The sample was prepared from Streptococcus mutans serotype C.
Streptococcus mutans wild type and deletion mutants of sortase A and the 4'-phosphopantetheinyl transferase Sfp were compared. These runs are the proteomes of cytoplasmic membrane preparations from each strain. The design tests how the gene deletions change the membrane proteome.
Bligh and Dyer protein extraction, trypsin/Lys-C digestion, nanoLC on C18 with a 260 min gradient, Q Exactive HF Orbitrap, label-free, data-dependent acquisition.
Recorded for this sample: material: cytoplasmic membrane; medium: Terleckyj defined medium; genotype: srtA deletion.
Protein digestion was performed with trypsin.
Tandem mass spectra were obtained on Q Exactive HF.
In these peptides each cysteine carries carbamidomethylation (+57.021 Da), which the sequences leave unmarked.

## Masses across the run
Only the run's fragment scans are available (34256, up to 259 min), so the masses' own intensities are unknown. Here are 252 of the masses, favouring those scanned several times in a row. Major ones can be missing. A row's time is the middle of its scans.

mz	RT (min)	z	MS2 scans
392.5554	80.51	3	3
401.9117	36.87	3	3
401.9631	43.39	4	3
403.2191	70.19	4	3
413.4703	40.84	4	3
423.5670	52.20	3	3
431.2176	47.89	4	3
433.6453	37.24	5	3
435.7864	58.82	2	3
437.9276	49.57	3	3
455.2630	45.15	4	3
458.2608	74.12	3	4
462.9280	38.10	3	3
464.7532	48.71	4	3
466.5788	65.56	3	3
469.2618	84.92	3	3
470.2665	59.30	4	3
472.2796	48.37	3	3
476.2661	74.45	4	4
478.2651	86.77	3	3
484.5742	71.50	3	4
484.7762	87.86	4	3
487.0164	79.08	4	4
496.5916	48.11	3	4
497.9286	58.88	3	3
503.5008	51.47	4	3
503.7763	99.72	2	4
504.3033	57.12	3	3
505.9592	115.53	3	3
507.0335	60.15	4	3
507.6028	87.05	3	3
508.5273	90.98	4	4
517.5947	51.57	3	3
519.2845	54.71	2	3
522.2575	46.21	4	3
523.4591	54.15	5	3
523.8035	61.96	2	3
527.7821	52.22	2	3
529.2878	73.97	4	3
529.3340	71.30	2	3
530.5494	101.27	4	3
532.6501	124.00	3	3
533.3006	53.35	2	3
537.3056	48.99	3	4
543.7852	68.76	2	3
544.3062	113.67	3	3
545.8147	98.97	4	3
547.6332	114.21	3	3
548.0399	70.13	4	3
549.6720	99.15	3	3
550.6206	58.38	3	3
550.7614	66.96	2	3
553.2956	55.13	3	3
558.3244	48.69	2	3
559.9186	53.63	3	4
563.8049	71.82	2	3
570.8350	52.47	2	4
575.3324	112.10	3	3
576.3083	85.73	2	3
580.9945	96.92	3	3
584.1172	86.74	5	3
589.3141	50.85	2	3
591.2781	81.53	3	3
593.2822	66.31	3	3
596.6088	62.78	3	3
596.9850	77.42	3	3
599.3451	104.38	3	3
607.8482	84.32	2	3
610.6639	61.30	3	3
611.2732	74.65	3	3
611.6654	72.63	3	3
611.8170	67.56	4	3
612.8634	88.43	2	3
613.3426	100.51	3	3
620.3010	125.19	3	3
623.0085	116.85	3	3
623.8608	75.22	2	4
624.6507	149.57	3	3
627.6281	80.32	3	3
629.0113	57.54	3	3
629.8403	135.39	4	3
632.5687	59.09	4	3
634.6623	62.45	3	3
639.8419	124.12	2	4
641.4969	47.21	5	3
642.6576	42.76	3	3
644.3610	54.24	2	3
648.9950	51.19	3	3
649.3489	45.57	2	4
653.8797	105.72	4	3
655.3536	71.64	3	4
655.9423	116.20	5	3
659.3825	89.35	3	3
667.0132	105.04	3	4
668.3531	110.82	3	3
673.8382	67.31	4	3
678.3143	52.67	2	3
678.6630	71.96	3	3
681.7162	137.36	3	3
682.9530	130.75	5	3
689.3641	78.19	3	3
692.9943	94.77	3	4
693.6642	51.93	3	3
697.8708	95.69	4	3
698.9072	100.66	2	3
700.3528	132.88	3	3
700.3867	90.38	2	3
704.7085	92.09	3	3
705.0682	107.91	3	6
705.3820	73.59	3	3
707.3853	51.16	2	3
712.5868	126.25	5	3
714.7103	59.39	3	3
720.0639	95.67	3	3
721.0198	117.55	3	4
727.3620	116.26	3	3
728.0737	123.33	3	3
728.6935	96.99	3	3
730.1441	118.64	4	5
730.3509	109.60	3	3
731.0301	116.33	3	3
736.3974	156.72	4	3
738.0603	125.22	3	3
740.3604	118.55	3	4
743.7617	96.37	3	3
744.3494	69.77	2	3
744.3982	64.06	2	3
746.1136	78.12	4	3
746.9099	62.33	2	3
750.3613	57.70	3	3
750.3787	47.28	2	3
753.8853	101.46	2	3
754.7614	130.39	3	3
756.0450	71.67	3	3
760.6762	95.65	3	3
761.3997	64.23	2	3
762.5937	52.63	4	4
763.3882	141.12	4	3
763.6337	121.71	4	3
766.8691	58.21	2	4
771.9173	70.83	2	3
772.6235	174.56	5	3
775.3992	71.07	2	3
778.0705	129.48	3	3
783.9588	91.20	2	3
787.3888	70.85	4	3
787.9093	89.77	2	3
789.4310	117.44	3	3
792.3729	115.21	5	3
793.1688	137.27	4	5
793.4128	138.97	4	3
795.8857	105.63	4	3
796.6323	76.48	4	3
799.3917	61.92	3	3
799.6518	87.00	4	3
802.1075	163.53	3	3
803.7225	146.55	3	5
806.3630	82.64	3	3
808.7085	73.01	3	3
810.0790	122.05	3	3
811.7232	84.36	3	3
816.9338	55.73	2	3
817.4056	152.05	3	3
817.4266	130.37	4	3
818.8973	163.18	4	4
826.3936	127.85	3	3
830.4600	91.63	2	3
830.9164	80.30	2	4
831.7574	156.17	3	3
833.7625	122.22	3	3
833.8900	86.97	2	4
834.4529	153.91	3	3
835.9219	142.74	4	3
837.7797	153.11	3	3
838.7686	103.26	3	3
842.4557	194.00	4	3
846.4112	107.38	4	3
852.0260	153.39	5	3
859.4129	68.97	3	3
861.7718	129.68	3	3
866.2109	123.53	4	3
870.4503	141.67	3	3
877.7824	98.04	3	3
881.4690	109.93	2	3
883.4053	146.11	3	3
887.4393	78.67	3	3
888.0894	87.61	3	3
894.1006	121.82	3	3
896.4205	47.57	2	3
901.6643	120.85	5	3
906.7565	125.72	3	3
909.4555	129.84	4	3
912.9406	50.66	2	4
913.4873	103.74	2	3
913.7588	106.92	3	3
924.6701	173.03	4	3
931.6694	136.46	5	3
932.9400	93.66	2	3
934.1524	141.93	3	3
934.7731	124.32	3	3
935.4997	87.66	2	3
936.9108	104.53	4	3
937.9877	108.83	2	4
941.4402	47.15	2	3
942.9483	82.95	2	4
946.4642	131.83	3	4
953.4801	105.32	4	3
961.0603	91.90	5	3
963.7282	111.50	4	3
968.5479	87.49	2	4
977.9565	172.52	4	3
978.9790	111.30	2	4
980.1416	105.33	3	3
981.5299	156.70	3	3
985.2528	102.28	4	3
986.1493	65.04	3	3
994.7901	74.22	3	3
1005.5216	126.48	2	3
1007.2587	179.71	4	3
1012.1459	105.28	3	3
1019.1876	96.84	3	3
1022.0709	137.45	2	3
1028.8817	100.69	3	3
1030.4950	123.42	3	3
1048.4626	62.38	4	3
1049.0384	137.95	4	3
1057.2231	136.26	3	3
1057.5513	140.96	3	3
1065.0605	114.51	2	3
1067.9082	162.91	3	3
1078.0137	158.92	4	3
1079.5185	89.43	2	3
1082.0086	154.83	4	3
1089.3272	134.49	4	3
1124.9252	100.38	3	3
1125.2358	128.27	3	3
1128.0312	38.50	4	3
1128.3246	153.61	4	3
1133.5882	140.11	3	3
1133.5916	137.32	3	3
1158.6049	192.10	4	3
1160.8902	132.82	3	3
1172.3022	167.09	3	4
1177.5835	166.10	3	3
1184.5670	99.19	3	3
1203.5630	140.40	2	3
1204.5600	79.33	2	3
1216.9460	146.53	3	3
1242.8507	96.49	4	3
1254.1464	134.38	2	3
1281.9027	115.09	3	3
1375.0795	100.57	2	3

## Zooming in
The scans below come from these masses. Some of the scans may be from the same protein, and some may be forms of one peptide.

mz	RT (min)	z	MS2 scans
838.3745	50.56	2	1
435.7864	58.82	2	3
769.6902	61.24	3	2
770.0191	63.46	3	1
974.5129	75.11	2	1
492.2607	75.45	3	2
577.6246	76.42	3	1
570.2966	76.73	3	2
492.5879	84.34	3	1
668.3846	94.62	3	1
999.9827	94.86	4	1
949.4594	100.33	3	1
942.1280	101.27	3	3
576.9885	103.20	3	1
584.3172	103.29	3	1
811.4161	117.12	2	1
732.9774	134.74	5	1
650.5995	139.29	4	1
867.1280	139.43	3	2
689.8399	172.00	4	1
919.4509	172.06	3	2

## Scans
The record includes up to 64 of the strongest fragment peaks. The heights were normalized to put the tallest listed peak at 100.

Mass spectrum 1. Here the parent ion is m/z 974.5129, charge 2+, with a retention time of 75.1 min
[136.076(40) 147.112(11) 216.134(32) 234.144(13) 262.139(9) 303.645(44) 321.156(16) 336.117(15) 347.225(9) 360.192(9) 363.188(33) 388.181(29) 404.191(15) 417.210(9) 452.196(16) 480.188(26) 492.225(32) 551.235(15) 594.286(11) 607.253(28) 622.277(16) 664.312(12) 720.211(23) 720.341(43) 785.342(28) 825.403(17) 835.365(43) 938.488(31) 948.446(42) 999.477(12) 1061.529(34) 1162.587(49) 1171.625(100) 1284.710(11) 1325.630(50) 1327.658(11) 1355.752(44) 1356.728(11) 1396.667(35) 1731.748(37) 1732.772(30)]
Labelled peaks: 136.076 is Imm-Y, 147.112 is y(1), 216.134 is y(2)-H2O, 234.144 is y(2), 347.225 is y(3), 452.196 is a(5), 480.188 is b(5), 664.312 is b(7), 1171.625 is y(10), 1284.710 is y(11), 1355.752 is y(12)
Ranking:
* AGGYMIALPKEDQNLLSK: 90%
From: ATP-dependent zinc metalloprotease FtsH (ftsH, Q8DWM7)
Likely interfering peptide: SKGDYAYTILDLDETDK (2+, m/z 973.96): 262.139 is y(2), 363.188 is y(3), 388.181 is b(4), 492.225 is y(4), 607.253 is y(5), 622.277 is b(6), 720.341 is y(6), 785.342 is b(7), 835.365 is y(7), 948.446 is y(8), 999.477 is b(9), 1061.529 is y(9), 1162.587 is y(10)

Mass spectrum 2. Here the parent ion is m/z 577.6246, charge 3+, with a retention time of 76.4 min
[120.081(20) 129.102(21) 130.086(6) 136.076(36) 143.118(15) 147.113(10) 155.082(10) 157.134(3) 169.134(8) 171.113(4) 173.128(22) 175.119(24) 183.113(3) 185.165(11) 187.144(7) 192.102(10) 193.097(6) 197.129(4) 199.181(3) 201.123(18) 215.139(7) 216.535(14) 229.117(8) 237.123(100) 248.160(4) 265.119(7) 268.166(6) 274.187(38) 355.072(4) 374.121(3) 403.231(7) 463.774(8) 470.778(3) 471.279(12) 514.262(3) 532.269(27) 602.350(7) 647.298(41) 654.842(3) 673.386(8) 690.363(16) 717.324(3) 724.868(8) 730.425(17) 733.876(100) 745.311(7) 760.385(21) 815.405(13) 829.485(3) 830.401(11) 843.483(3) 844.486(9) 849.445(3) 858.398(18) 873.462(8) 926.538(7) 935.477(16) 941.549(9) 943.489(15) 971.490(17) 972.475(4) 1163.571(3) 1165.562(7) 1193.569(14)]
Labelled peaks: nothing assigned
Ranking: no peptide assigned

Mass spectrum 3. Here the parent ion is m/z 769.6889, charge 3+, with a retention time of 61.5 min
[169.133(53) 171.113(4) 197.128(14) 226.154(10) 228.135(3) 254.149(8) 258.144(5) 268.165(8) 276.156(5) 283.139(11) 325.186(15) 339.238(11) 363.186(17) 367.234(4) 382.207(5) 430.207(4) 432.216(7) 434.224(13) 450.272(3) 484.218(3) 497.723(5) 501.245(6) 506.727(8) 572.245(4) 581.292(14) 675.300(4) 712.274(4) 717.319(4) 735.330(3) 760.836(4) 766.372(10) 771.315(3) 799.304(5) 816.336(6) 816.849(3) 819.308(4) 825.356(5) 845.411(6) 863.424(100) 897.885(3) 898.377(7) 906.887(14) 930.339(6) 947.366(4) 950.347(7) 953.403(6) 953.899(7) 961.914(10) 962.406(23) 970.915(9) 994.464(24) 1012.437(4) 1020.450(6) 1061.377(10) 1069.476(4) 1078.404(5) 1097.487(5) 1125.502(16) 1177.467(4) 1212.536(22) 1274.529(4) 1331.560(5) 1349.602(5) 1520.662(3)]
Labelled peaks: 169.133 is internal-PV-CO, 171.113 is b(2), 197.128 is internal-PV, 228.135 is internal-VQ, 254.149 is internal-GPV, 258.144 is y(2)-H2O, 268.165 is b(3), 276.156 is y(2), 283.139 is internal-PGQ, 325.186 is internal-PVQ, 339.238 is a(4), 363.186 is y(3), 367.234 is b(4), 382.207 is internal-GPVQ, 430.207 is internal-PGQF, 432.216 is y(8)^2, 434.224 is y(4), 501.245 is internal-PGQFA, 581.292 is y(5), 675.300 is y(12)^2, 760.836 is y(14)^2, 766.372 is y(7), 816.849 is y(15)-NH3^2, 825.356 is y(15)^2, 845.411 is y(8)-H2O, 863.424 is y(8), 897.885 is y(16)-H2O^2, 898.377 is y(16)-NH3^2, 906.887 is y(16)^2, 961.914 is y(17)-H2O^2, 962.406 is y(17)-NH3^2, 970.915 is y(17)^2, 994.464 is y(9), 1020.450 is y(18)^2, 1097.487 is y(20)^2, 1125.502 is y(10), 1212.536 is y(11), 1349.602 is y(12), 1520.662 is y(14)
Ranking:
* LGPVQYEGNHSMMPGQFASEK: 99%
From: ATP-dependent zinc metalloprotease FtsH (ftsH, Q8DWM7)

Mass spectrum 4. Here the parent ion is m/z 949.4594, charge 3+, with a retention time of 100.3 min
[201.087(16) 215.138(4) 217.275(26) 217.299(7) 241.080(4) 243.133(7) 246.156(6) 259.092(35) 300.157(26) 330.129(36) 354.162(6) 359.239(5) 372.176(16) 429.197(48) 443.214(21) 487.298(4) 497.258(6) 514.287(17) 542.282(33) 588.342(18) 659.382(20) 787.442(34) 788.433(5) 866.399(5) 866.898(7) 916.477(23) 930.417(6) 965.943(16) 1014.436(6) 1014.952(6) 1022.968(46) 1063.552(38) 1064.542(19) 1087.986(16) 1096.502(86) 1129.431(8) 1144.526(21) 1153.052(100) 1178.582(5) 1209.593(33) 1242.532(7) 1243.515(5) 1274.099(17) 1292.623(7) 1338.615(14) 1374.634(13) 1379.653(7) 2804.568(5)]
Labelled peaks: nothing assigned
Ranking: no peptide assigned

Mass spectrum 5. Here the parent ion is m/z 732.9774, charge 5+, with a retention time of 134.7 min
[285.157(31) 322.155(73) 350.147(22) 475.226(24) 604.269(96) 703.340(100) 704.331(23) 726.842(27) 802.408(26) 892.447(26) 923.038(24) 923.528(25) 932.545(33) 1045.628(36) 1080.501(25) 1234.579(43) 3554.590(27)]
Labelled peaks: 285.157 is b(3), 475.226 is y(4), 604.269 is y(5), 703.340 is y(6), 802.408 is y(7), 1080.501 is y(9)
Ranking:
* LGNVLFGDWKDIEPLLANLTENKDYVVEQDGR: 60%
* other: 40%
From: 2,3,4,5-tetrahydropyridine-2,6-dicarboxylate N-acetyltransferase (dapH, Q8DVY7), if the peptide is right

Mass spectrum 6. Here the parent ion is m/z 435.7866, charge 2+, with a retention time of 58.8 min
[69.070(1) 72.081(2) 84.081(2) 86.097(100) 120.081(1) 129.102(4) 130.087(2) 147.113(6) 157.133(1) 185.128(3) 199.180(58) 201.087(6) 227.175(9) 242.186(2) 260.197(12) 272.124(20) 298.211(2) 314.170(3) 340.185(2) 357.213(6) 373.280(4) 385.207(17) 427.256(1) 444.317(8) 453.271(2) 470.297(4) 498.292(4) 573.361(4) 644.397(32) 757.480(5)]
Labelled peaks: 84.081 is Imm-K-NH3, 86.097 is Imm-L/I, 129.102 is y(1)-H2O, 130.087 is y(1)-NH3, 147.113 is y(1), 157.133 is internal-IA-CO, 185.128 is internal-IA, 199.180 is a(2), 201.087 is internal-AE, 227.175 is b(2), 242.186 is y(2)-H2O, 260.197 is y(2), 272.124 is internal-AEA, 298.211 is b(3), 314.170 is internal-IAE, 373.280 is y(3), 385.207 is internal-IAEA, 427.256 is b(4), 444.317 is y(4), 470.297 is a(5), 498.292 is b(5), 573.361 is y(5), 644.397 is y(6), 757.480 is y(7)
Ranking:
* LIAEALLK: 99%
From: ATP-dependent zinc metalloprotease FtsH (ftsH, Q8DWM7)

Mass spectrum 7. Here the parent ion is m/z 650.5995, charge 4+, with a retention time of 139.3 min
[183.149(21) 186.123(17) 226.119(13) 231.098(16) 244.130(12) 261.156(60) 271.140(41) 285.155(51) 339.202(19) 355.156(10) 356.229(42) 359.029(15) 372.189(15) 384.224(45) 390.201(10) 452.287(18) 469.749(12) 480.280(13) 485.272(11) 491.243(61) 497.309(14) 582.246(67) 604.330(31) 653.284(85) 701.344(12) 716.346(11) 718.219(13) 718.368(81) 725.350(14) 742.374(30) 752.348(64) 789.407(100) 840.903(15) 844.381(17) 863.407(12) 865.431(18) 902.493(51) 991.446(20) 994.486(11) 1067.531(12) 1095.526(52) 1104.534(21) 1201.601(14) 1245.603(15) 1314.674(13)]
Labelled peaks: 231.098 is internal-TE, 244.130 is y(2)-NH3, 261.156 is y(2), 271.140 is internal-GNV, 285.155 is b(3), 356.229 is a(4), 372.189 is y(3)-H2O, 384.224 is b(4), 390.201 is y(3), 480.280 is b(5)-NH3, 491.243 is y(4), 497.309 is b(5), 604.330 is y(5), 701.344 is y(6)-NH3, 718.368 is y(6), 789.407 is y(7), 902.493 is y(8)
Ranking:
* LGNVLFGDWKDIEPLLANLTENK: 99%
From: 2,3,4,5-tetrahydropyridine-2,6-dicarboxylate N-acetyltransferase (dapH, Q8DVY7)

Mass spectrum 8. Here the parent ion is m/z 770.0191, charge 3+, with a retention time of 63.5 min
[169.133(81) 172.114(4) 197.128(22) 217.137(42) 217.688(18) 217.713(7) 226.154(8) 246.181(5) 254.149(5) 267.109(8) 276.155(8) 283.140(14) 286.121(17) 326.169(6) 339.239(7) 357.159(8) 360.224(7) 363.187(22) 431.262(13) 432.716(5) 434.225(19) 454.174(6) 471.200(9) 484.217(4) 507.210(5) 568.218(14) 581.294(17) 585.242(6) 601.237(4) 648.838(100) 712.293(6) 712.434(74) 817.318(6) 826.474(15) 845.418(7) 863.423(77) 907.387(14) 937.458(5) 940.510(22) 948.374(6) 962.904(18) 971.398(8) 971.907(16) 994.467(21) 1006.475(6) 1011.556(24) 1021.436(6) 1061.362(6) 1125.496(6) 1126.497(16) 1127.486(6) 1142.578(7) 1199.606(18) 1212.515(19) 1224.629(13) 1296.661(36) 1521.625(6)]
Against scan 3, the neutral mass is about 0.99 Da heavier. Shared peaks include that scan's y(2), y(3), y(4), y(5), y(8), y(9), y(10) and y(11). Moved by the same mass, divided by the ion's charge: scan 3's y(14) to 1521.625, y(16)^2 to 907.387, y(17)^2 to 971.398.
Labelled peaks: 254.149 is internal-GPV, 276.155 is y(2), 283.140 is internal-PGQ, 286.121 is internal-MPG, 363.187 is y(3), 434.225 is y(4), 581.294 is y(5), 845.418 is y(8)-H2O, 863.423 is y(8), 907.387 is y(16)^2, 962.904 is y(17)-NH3^2, 971.398 is y(17)^2, 971.907 is y(17)^2 13C, 994.467 is y(9), 1125.496 is y(10), 1212.515 is y(11), 1521.625 is y(14)
Ranking:
* LGPVQYEGN(deam)HSMMPGQFASEK: 90%
From: ATP-dependent zinc metalloprotease FtsH (ftsH, Q8DWM7)

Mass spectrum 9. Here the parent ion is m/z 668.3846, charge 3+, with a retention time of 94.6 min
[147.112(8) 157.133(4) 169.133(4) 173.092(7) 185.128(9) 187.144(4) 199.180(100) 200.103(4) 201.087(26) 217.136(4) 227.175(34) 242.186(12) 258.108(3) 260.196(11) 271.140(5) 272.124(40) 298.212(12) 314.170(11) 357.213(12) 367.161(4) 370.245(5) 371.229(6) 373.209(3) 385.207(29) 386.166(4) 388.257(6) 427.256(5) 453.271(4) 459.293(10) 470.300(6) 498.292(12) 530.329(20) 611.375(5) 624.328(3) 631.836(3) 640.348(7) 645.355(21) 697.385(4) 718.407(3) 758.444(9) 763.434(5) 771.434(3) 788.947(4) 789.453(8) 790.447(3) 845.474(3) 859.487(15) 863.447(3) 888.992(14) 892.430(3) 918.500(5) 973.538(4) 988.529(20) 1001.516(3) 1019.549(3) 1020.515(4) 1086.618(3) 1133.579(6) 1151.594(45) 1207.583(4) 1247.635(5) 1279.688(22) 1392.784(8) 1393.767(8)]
Compared with scan 6, the neutral mass is about 1132.57 Da heavier. The peaks in common include scan 6's b(2), b(3), b(4), b(5), y(1) and y(2).
Labelled peaks: 147.112 is y(1), 157.133 is internal-IA-CO, 173.092 is internal-AE-CO, 185.128 is internal-IA, 199.180 is a(2), 200.103 is internal-AQ, 201.087 is internal-AE, 227.175 is b(2), 242.186 is y(2)-H2O, 258.108 is internal-DAA, 260.196 is y(2), 271.140 is internal-AAQ, 272.124 is internal-AEA, 298.212 is b(3), 314.170 is internal-IAE, 370.245 is y(3)-H2O, 371.229 is y(3)-NH3, 385.207 is internal-IAEA, 386.166 is internal-DAAQ, 388.257 is y(3), 427.256 is b(4), 459.293 is y(4), 470.300 is a(5), 498.292 is b(5), 530.329 is y(5), 611.375 is b(6), 631.836 is y(11)-NH3^2, 640.348 is y(11)^2, 645.355 is y(6), 758.444 is y(7), 788.947 is y(14)^2, 859.487 is y(8), 888.992 is y(16)^2, 988.529 is y(9), 1133.579 is y(10)-H2O, 1151.594 is y(10), 1279.688 is y(11), 1392.784 is y(12)
Ranking:
* LIAEALLKYETLDAAQIK: 99%
From: ATP-dependent zinc metalloprotease FtsH (ftsH, Q8DWM7)

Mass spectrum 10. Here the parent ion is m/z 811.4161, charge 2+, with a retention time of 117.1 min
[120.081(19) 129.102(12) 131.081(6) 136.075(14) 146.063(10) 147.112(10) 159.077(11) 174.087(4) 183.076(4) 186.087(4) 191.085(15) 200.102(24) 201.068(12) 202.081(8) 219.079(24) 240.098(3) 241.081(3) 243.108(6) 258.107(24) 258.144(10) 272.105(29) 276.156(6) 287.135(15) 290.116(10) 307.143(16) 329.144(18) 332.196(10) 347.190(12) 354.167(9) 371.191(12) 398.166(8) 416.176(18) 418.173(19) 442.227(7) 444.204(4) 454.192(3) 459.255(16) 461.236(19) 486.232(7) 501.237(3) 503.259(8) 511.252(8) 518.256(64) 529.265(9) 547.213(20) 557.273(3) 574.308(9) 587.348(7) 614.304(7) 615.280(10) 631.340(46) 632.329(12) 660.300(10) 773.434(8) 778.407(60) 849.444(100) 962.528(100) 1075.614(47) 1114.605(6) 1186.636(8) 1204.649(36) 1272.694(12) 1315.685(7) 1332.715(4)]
Labelled peaks: 120.081 is Imm-F, 129.102 is y(1)-H2O, 131.081 is internal-SA-CO, 147.112 is y(1), 159.077 is internal-SA, 186.087 is internal-NA, 191.085 is a(2), 200.102 is internal-AQ, 201.068 is b(2)-H2O, 219.079 is b(2), 240.098 is internal-QE-H2O, 243.108 is internal-GNA, 258.107 is internal-QE, 258.144 is y(2)-H2O, 272.105 is b(3)-H2O, 276.156 is y(2), 287.135 is internal-SAQ, 290.116 is b(3), 329.144 is internal-AQE, 332.196 is internal-IAF, 347.190 is y(3), 371.191 is internal-QEI, 416.176 is internal-SAQE, 418.173 is b(4), 442.227 is internal-AQEI, 444.204 is y(4)-NH3, 461.236 is y(4), 518.256 is y(5), 547.213 is b(5), 631.340 is y(6), 660.300 is b(6), 778.407 is y(7), 849.444 is y(8), 962.528 is y(9), 1075.614 is y(10), 1186.636 is y(11)-H2O, 1204.649 is y(11), 1315.685 is y(12)-NH3, 1332.715 is y(12)
Ranking:
* MSAQEIIAFIGNAEK: 99%
From: 2,3,4,5-tetrahydropyridine-2,6-dicarboxylate N-acetyltransferase (dapH, Q8DVY7)

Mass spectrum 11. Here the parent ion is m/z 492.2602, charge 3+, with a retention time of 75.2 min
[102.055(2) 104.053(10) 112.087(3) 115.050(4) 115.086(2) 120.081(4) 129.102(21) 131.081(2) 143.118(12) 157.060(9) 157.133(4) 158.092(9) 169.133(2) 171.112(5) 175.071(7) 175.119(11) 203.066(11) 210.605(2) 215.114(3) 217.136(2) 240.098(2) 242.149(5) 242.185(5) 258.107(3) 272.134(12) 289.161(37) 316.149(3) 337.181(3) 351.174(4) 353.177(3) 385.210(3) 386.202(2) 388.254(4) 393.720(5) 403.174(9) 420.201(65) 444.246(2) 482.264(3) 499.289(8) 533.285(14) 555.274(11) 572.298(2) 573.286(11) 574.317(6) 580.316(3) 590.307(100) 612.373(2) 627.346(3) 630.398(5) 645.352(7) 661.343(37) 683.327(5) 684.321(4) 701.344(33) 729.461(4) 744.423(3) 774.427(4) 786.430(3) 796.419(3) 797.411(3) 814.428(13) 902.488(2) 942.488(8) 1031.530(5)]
Labelled peaks: 102.055 is Imm-E, 104.053 is Imm-M, 112.087 is Imm-R-NH3, 115.050 is internal-GG, 143.118 is internal-GL-CO, 158.092 is y(1)-NH3, 171.112 is internal-GL, 175.071 is a(2), 175.119 is y(1), 203.066 is b(2), 210.605 is y(4)^2, 215.114 is y(2)-NH3, 240.098 is internal-EQ-H2O, 242.149 is internal-QL, 242.185 is internal-LK, 258.107 is internal-EQ, 272.134 is y(3)-NH3, 289.161 is y(3), 316.149 is b(3), 351.174 is b(6)^2, 386.202 is internal-KEQ, 403.174 is y(4)-NH3, 420.201 is y(4), 444.246 is b(4), 499.289 is internal-LKEQ, 533.285 is y(5), 555.274 is b(5)-H2O, 573.286 is b(5), 580.316 is y(11)^2, 590.307 is y(6), 661.343 is y(7), 684.321 is b(6)-NH3, 701.344 is b(6), 774.427 is y(8), 786.430 is a(7), 796.419 is b(7)-H2O, 814.428 is b(7), 902.488 is y(9), 942.488 is b(9), 1031.530 is y(10)
Ranking:
* SDLKEQLAGLMGGR: 99%
From: ATP-dependent zinc metalloprotease FtsH (ftsH, Q8DWM7)

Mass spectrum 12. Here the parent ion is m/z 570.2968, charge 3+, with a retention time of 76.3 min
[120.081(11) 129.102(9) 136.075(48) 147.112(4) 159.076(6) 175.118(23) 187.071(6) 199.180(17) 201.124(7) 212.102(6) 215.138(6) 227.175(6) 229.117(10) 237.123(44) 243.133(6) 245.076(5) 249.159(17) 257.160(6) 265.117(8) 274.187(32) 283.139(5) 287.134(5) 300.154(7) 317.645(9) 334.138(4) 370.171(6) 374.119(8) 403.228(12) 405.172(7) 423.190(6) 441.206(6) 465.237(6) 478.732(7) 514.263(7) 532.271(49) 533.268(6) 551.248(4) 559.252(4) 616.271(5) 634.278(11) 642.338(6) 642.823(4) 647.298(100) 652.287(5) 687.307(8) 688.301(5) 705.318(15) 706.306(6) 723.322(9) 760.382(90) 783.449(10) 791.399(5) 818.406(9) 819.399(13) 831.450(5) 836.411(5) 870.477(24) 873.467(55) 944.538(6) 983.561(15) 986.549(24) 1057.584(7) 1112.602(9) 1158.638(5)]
Labelled peaks: 136.075 is Imm-Y, 159.076 is internal-SA, 175.118 is y(1), 199.180 is internal-LL-CO, 201.124 is internal-ID-CO, 227.175 is internal-LL, 229.117 is internal-ID, 237.123 is a(2), 245.076 is internal-DE, 257.160 is y(2)-NH3, 265.117 is b(2), 274.187 is y(2), 287.134 is internal-SAQ, 334.138 is b(3)-H2O, 374.119 is internal-DEE, 403.228 is y(3), 405.172 is b(4)-H2O, 423.190 is b(4), 514.263 is y(4)-H2O, 532.271 is y(4), 551.248 is b(5), 634.278 is b(6)-H2O, 647.298 is y(5), 652.287 is b(6), 705.318 is b(7)-H2O, 706.306 is b(7)-NH3, 723.322 is b(7), 760.382 is y(6), 818.406 is b(8)-H2O, 836.411 is b(8), 873.467 is y(7), 986.549 is y(8), 1057.584 is y(9), 1158.638 is y(10)
Ranking:
* TYSAQTALLIDEEVR: 99%
From: ATP-dependent zinc metalloprotease FtsH (ftsH, Q8DWM7)
Likely interfering peptide: ADIDALELSGSTHLLR (3+, m/z 570.97): 187.071 is b(2), 300.154 is b(3), 783.449 is y(7), 870.477 is y(8), 983.561 is y(9), 1112.602 is y(10)

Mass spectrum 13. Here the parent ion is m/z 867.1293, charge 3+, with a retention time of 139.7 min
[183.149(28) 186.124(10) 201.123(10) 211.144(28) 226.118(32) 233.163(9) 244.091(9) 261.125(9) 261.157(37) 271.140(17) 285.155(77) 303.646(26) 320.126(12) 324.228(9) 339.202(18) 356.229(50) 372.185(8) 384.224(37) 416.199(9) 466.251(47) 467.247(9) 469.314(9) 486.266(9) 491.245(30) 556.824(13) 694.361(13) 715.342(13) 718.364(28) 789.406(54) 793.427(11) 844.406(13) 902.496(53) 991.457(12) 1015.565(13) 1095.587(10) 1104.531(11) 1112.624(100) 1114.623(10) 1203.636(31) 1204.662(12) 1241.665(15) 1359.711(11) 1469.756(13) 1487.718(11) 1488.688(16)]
The same neutral mass as scan 7, in a different charge state and at about the same time. The peaks in common include scan 7's b(3), b(4), y(2), y(4), y(6), y(7) and y(8).
Labelled peaks: 183.149 is internal-PL-CO, 211.144 is internal-PL, 244.091 is internal-EN, 261.157 is y(2), 271.140 is internal-GNV, 285.155 is b(3), 324.228 is internal-PLL, 356.229 is a(4), 372.185 is y(3)-H2O, 384.224 is b(4), 491.245 is y(4), 556.824 is y(10)^2, 718.364 is y(6), 789.406 is y(7), 902.496 is y(8), 1015.565 is y(9), 1095.587 is y(10)-NH3, 1112.624 is y(10), 1241.665 is y(11), 1469.756 is y(13)
Ranking:
* LGNVLFGDWKDIEPLLANLTENK: 99%
From: 2,3,4,5-tetrahydropyridine-2,6-dicarboxylate N-acetyltransferase (dapH, Q8DVY7)

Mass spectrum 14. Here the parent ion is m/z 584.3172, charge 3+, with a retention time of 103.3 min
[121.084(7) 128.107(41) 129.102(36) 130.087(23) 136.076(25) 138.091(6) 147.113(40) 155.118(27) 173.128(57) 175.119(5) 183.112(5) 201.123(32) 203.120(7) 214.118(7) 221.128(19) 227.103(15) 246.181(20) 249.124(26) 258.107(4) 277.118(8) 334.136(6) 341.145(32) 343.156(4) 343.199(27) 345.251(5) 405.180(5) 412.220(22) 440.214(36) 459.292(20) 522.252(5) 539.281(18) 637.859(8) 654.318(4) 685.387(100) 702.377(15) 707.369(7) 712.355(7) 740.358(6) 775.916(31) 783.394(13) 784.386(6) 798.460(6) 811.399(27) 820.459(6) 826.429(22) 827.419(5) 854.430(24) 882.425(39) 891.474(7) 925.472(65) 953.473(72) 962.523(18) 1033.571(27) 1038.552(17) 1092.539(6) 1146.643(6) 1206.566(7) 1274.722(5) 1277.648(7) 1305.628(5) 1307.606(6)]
Labelled peaks: nothing assigned
Ranking: no reliable match

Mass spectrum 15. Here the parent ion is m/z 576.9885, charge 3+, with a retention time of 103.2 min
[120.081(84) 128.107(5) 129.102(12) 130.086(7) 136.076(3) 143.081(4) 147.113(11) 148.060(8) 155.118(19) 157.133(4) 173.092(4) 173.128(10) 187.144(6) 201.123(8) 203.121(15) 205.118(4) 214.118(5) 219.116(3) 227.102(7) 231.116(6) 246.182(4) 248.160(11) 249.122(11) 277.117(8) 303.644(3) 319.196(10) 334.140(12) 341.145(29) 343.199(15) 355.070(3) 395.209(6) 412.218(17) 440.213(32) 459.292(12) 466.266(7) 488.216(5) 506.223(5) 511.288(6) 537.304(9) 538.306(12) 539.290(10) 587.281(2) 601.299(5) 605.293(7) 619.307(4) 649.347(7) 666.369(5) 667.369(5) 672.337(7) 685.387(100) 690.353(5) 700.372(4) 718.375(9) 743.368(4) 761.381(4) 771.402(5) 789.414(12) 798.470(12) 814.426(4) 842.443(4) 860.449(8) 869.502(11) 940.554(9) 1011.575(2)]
Labelled peaks: 120.081 is Imm-F, 129.102 is y(1)-H2O, 130.086 is y(1)-NH3, 143.081 is internal-AA, 147.113 is y(1), 173.128 is y(3)^2, 201.123 is b(2), 214.118 is internal-NV, 227.102 is internal-PE, 246.182 is y(2), 249.122 is internal-TF, 277.117 is internal-FE, 334.140 is internal-FEG, 341.145 is internal-PEN, 343.199 is y(6)^2, 440.213 is internal-PENV, 459.292 is y(4), 587.281 is b(6)-H2O, 605.293 is b(6), 667.369 is y(6)-H2O, 685.387 is y(6), 700.372 is b(7)-H2O, 718.375 is b(7), 771.402 is b(8)-H2O, 789.414 is b(8), 798.470 is y(7), 842.443 is b(9)-H2O, 860.449 is b(9), 869.502 is y(8), 940.554 is y(9), 1011.575 is y(10)
Ranking:
* VTFEGALAAALPENVVK: 99%
From: 2,3,4,5-tetrahydropyridine-2,6-dicarboxylate N-acetyltransferase (dapH, Q8DVY7)

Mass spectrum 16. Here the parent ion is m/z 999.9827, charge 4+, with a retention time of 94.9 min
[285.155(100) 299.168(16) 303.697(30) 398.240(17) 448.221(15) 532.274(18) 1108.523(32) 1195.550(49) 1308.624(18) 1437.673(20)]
Labelled peaks: 532.274 is y(4), 1195.550 is b(22)^2
Ranking:
* LGPVQYEGNHSMMPGQFASEKTYSAQTALLIDEEVR: 60%
* other: 40%
From: ATP-dependent zinc metalloprotease FtsH (ftsH, Q8DWM7), if the peptide is right

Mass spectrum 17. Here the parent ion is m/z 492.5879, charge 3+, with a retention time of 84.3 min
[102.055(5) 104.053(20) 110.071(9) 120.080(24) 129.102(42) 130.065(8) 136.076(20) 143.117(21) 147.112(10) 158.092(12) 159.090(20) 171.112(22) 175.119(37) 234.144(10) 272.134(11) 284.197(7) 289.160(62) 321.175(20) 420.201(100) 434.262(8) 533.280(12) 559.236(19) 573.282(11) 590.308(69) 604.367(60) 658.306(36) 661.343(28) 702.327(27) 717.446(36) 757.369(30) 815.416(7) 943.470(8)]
Compared with scan 11, this peptide measures about 0.98 Da heavier. Recurring here: scan 11's b(5), y(1), y(3), y(4), y(5), y(6) and y(7). Moved by the same mass: that scan's b(6) to 702.327, b(7) to 815.416, b(9) to 943.470.
Labelled peaks: 102.055 is Imm-E, 104.053 is Imm-M, 143.117 is internal-GL-CO, 158.092 is y(1)-NH3, 171.112 is internal-GL, 175.119 is y(1), 272.134 is y(3)-NH3, 289.160 is y(3), 420.201 is y(4), 533.280 is y(5), 573.282 is b(5), 590.308 is y(6), 661.343 is y(7), 702.327 is b(6), 815.416 is b(7), 943.470 is b(9)
Ranking:
* SDLKEQ(deam)LAGLMGGR: 95%
From: ATP-dependent zinc metalloprotease FtsH (ftsH, Q8DWM7)

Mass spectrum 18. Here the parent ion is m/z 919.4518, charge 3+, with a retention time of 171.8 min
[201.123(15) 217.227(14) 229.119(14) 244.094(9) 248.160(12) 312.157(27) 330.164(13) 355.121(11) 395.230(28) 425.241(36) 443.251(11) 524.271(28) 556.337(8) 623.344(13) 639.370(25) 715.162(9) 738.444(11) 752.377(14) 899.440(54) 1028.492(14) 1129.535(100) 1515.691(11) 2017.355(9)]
Labelled peaks: 201.123 is a(2), 229.119 is b(2), 244.094 is internal-QD, 248.160 is y(2), 312.157 is b(3)-H2O, 330.164 is b(3), 395.230 is y(3), 425.241 is b(4)-H2O, 443.251 is b(4), 524.271 is y(4), 556.337 is b(5), 623.344 is y(5), 639.370 is b(6)-H2O, 738.444 is b(7)-H2O, 752.377 is y(6), 899.440 is y(7), 1028.492 is y(8), 1129.535 is y(9), 1515.691 is y(13)
Ranking:
* EVTLLTVEQDIDDGVTEFEVEFTK: 99%
From: PepSY domain-containing protein (IGS65_005655, A0AAX1K148)

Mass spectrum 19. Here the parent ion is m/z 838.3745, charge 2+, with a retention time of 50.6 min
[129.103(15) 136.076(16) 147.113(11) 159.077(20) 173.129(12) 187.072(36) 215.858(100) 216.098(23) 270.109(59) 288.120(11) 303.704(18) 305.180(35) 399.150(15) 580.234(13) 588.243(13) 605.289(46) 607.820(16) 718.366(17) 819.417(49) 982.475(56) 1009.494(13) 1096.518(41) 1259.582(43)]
Labelled peaks: 129.103 is y(1)-H2O, 136.076 is Imm-Y, 147.113 is y(1), 159.077 is a(2), 187.072 is b(2), 270.109 is b(3)-H2O, 288.120 is b(3), 305.180 is y(3), 399.150 is b(4)-H2O, 580.234 is b(5), 605.289 is y(6), 718.366 is y(7), 819.417 is y(8), 982.475 is y(9), 1096.518 is y(10), 1259.582 is y(11)
Ranking:
* DATEYNYTINADTGK: 99%
From: PepSY domain-containing protein (IGS65_005655, A0AAX1K148)

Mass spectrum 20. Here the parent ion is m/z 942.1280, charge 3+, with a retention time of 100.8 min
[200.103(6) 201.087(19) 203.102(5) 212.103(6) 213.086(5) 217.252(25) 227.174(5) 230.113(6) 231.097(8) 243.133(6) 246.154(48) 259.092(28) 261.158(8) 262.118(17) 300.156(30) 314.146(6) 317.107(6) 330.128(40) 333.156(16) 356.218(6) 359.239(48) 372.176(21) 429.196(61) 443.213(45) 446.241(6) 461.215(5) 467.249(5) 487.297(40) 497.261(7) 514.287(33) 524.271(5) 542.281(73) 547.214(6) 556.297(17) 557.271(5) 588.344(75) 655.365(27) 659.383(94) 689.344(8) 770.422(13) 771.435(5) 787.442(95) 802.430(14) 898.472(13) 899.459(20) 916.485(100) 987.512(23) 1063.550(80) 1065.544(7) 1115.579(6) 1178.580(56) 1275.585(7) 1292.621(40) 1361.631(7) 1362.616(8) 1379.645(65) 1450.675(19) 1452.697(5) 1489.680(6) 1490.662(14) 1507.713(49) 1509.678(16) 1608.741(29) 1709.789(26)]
Labelled peaks: 200.103 is internal-AQ, 201.087 is internal-AE, 203.102 is internal-TT, 212.103 is internal-QT-H2O, 227.174 is internal-II, 230.113 is internal-QT, 231.097 is internal-EE-CO, 243.133 is internal-EI, 246.154 is y(2), 259.092 is internal-EE, 261.158 is internal-IF, 262.118 is internal-FN, 300.156 is b(3), 314.146 is internal-NAQ, 317.107 is internal-SND, 330.128 is internal-AEE, 333.156 is internal-FNA, 356.218 is internal-EII, 359.239 is y(3), 372.176 is internal-EEI, 429.196 is b(4), 443.213 is internal-AEEI, 446.241 is internal-IFNA, 461.215 is internal-FNAQ, 487.297 is y(4), 514.287 is a(5), 524.271 is b(5)-H2O, 542.281 is b(5), 588.344 is y(5), 655.365 is b(6), 659.383 is y(6), 770.422 is y(7)-NH3, 787.442 is y(7), 802.430 is b(7), 898.472 is b(8)-H2O, 899.459 is b(8)-NH3, 916.485 is b(8), 987.512 is b(9), 1063.550 is y(9), 1115.579 is b(10), 1178.580 is y(10), 1275.585 is y(11)-NH3, 1292.621 is y(11), 1361.631 is y(12)-H2O, 1362.616 is y(12)-NH3, 1379.645 is y(12), 1450.675 is y(13), 1489.680 is y(14)-H2O, 1490.662 is y(14)-NH3, 1507.713 is y(14), 1608.741 is y(15), 1709.789 is y(16)
Ranking:
* VAEEIIFNAQTTGASNDFEQATQLAR: 99%
From: ATP-dependent zinc metalloprotease FtsH (ftsH, Q8DWM7)

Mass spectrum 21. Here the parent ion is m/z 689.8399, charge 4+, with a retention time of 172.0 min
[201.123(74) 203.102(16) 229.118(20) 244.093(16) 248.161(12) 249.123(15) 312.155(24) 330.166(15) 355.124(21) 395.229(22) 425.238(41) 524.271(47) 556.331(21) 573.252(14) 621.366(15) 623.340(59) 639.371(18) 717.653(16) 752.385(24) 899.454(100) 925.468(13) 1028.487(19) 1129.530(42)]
The same neutral mass as scan 18, in a different charge state and at about the same time. Recurring here: that scan's y(2), y(3), y(4), y(5), y(6), y(7), y(8) and y(9).
Labelled peaks: 201.123 is a(2), 229.118 is b(2), 244.093 is internal-QD, 248.161 is y(2), 249.123 is internal-FT, 312.155 is b(3)-H2O, 330.166 is b(3), 395.229 is y(3), 425.238 is b(4)-H2O, 524.271 is y(4), 556.331 is b(5), 623.340 is y(5), 639.371 is b(6)-H2O, 752.385 is y(6), 899.454 is y(7), 1028.487 is y(8), 1129.530 is y(9)
Ranking:
* EVTLLTVEQDIDDGVTEFEVEFTK: 90%
From: PepSY domain-containing protein (IGS65_005655, A0AAX1K148)

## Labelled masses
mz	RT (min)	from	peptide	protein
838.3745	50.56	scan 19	DATEYNYTINADTGK	PepSY domain-containing protein (A0AAX1K148)
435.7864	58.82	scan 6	LIAEALLK	ftsH
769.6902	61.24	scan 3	LGPVQYEGNHSMMPGQFASEK	ftsH
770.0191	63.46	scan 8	LGPVQYEGN(deam)HSMMPGQFASEK	ftsH
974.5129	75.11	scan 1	AGGYMIALPKEDQNLLSK	ftsH
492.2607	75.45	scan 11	SDLKEQLAGLMGGR	ftsH
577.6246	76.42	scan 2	unknown	-
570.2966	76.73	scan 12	TYSAQTALLIDEEVR	ftsH
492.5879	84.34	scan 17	SDLKEQ(deam)LAGLMGGR	ftsH
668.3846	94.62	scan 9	LIAEALLKYETLDAAQIK	ftsH
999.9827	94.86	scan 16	LGPVQYEGNHSMMPGQFASEKTYSAQTALLIDEEVR (uncertain)	ftsH, if the peptide is right
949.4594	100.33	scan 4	unknown	-
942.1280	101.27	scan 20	VAEEIIFNAQTTGASNDFEQATQLAR	ftsH
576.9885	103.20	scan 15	VTFEGALAAALPENVVK	dapH
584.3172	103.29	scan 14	unknown	-
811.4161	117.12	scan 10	MSAQEIIAFIGNAEK	dapH
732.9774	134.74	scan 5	LGNVLFGDWKDIEPLLANLTENKDYVVEQDGR (uncertain)	dapH, if the peptide is right
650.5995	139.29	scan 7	LGNVLFGDWKDIEPLLANLTENK	dapH
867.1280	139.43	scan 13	LGNVLFGDWKDIEPLLANLTENK	dapH
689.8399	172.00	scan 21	EVTLLTVEQDIDDGVTEFEVEFTK	PepSY domain-containing protein (A0AAX1K148)
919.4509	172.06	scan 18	EVTLLTVEQDIDDGVTEFEVEFTK	PepSY domain-containing protein (A0AAX1K148)

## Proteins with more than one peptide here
- Scans 1, 3, 6, 8, 9, 11, 12, 17 and 20: 7 peptides of ATP-dependent zinc metalloprotease FtsH (ftsH, Q8DWM7). These scans cover residues 476-533, 545-580 and 603-620 of its 656 residues. Scan 16 may belong here too.
- Scans 7, 10, 13 and 15: 3 peptides of 2,3,4,5-tetrahydropyridine-2,6-dicarboxylate N-acetyltransferase (dapH, Q8DVY7). These scans cover residues 6-20 and 26-65 of its 232 residues. Scan 5 may belong here too.
- Scans 18, 19 and 21: 2 peptides of PepSY domain-containing protein (IGS65_005655, A0AAX1K148). These scans cover residues 77-115 of its 126 residues.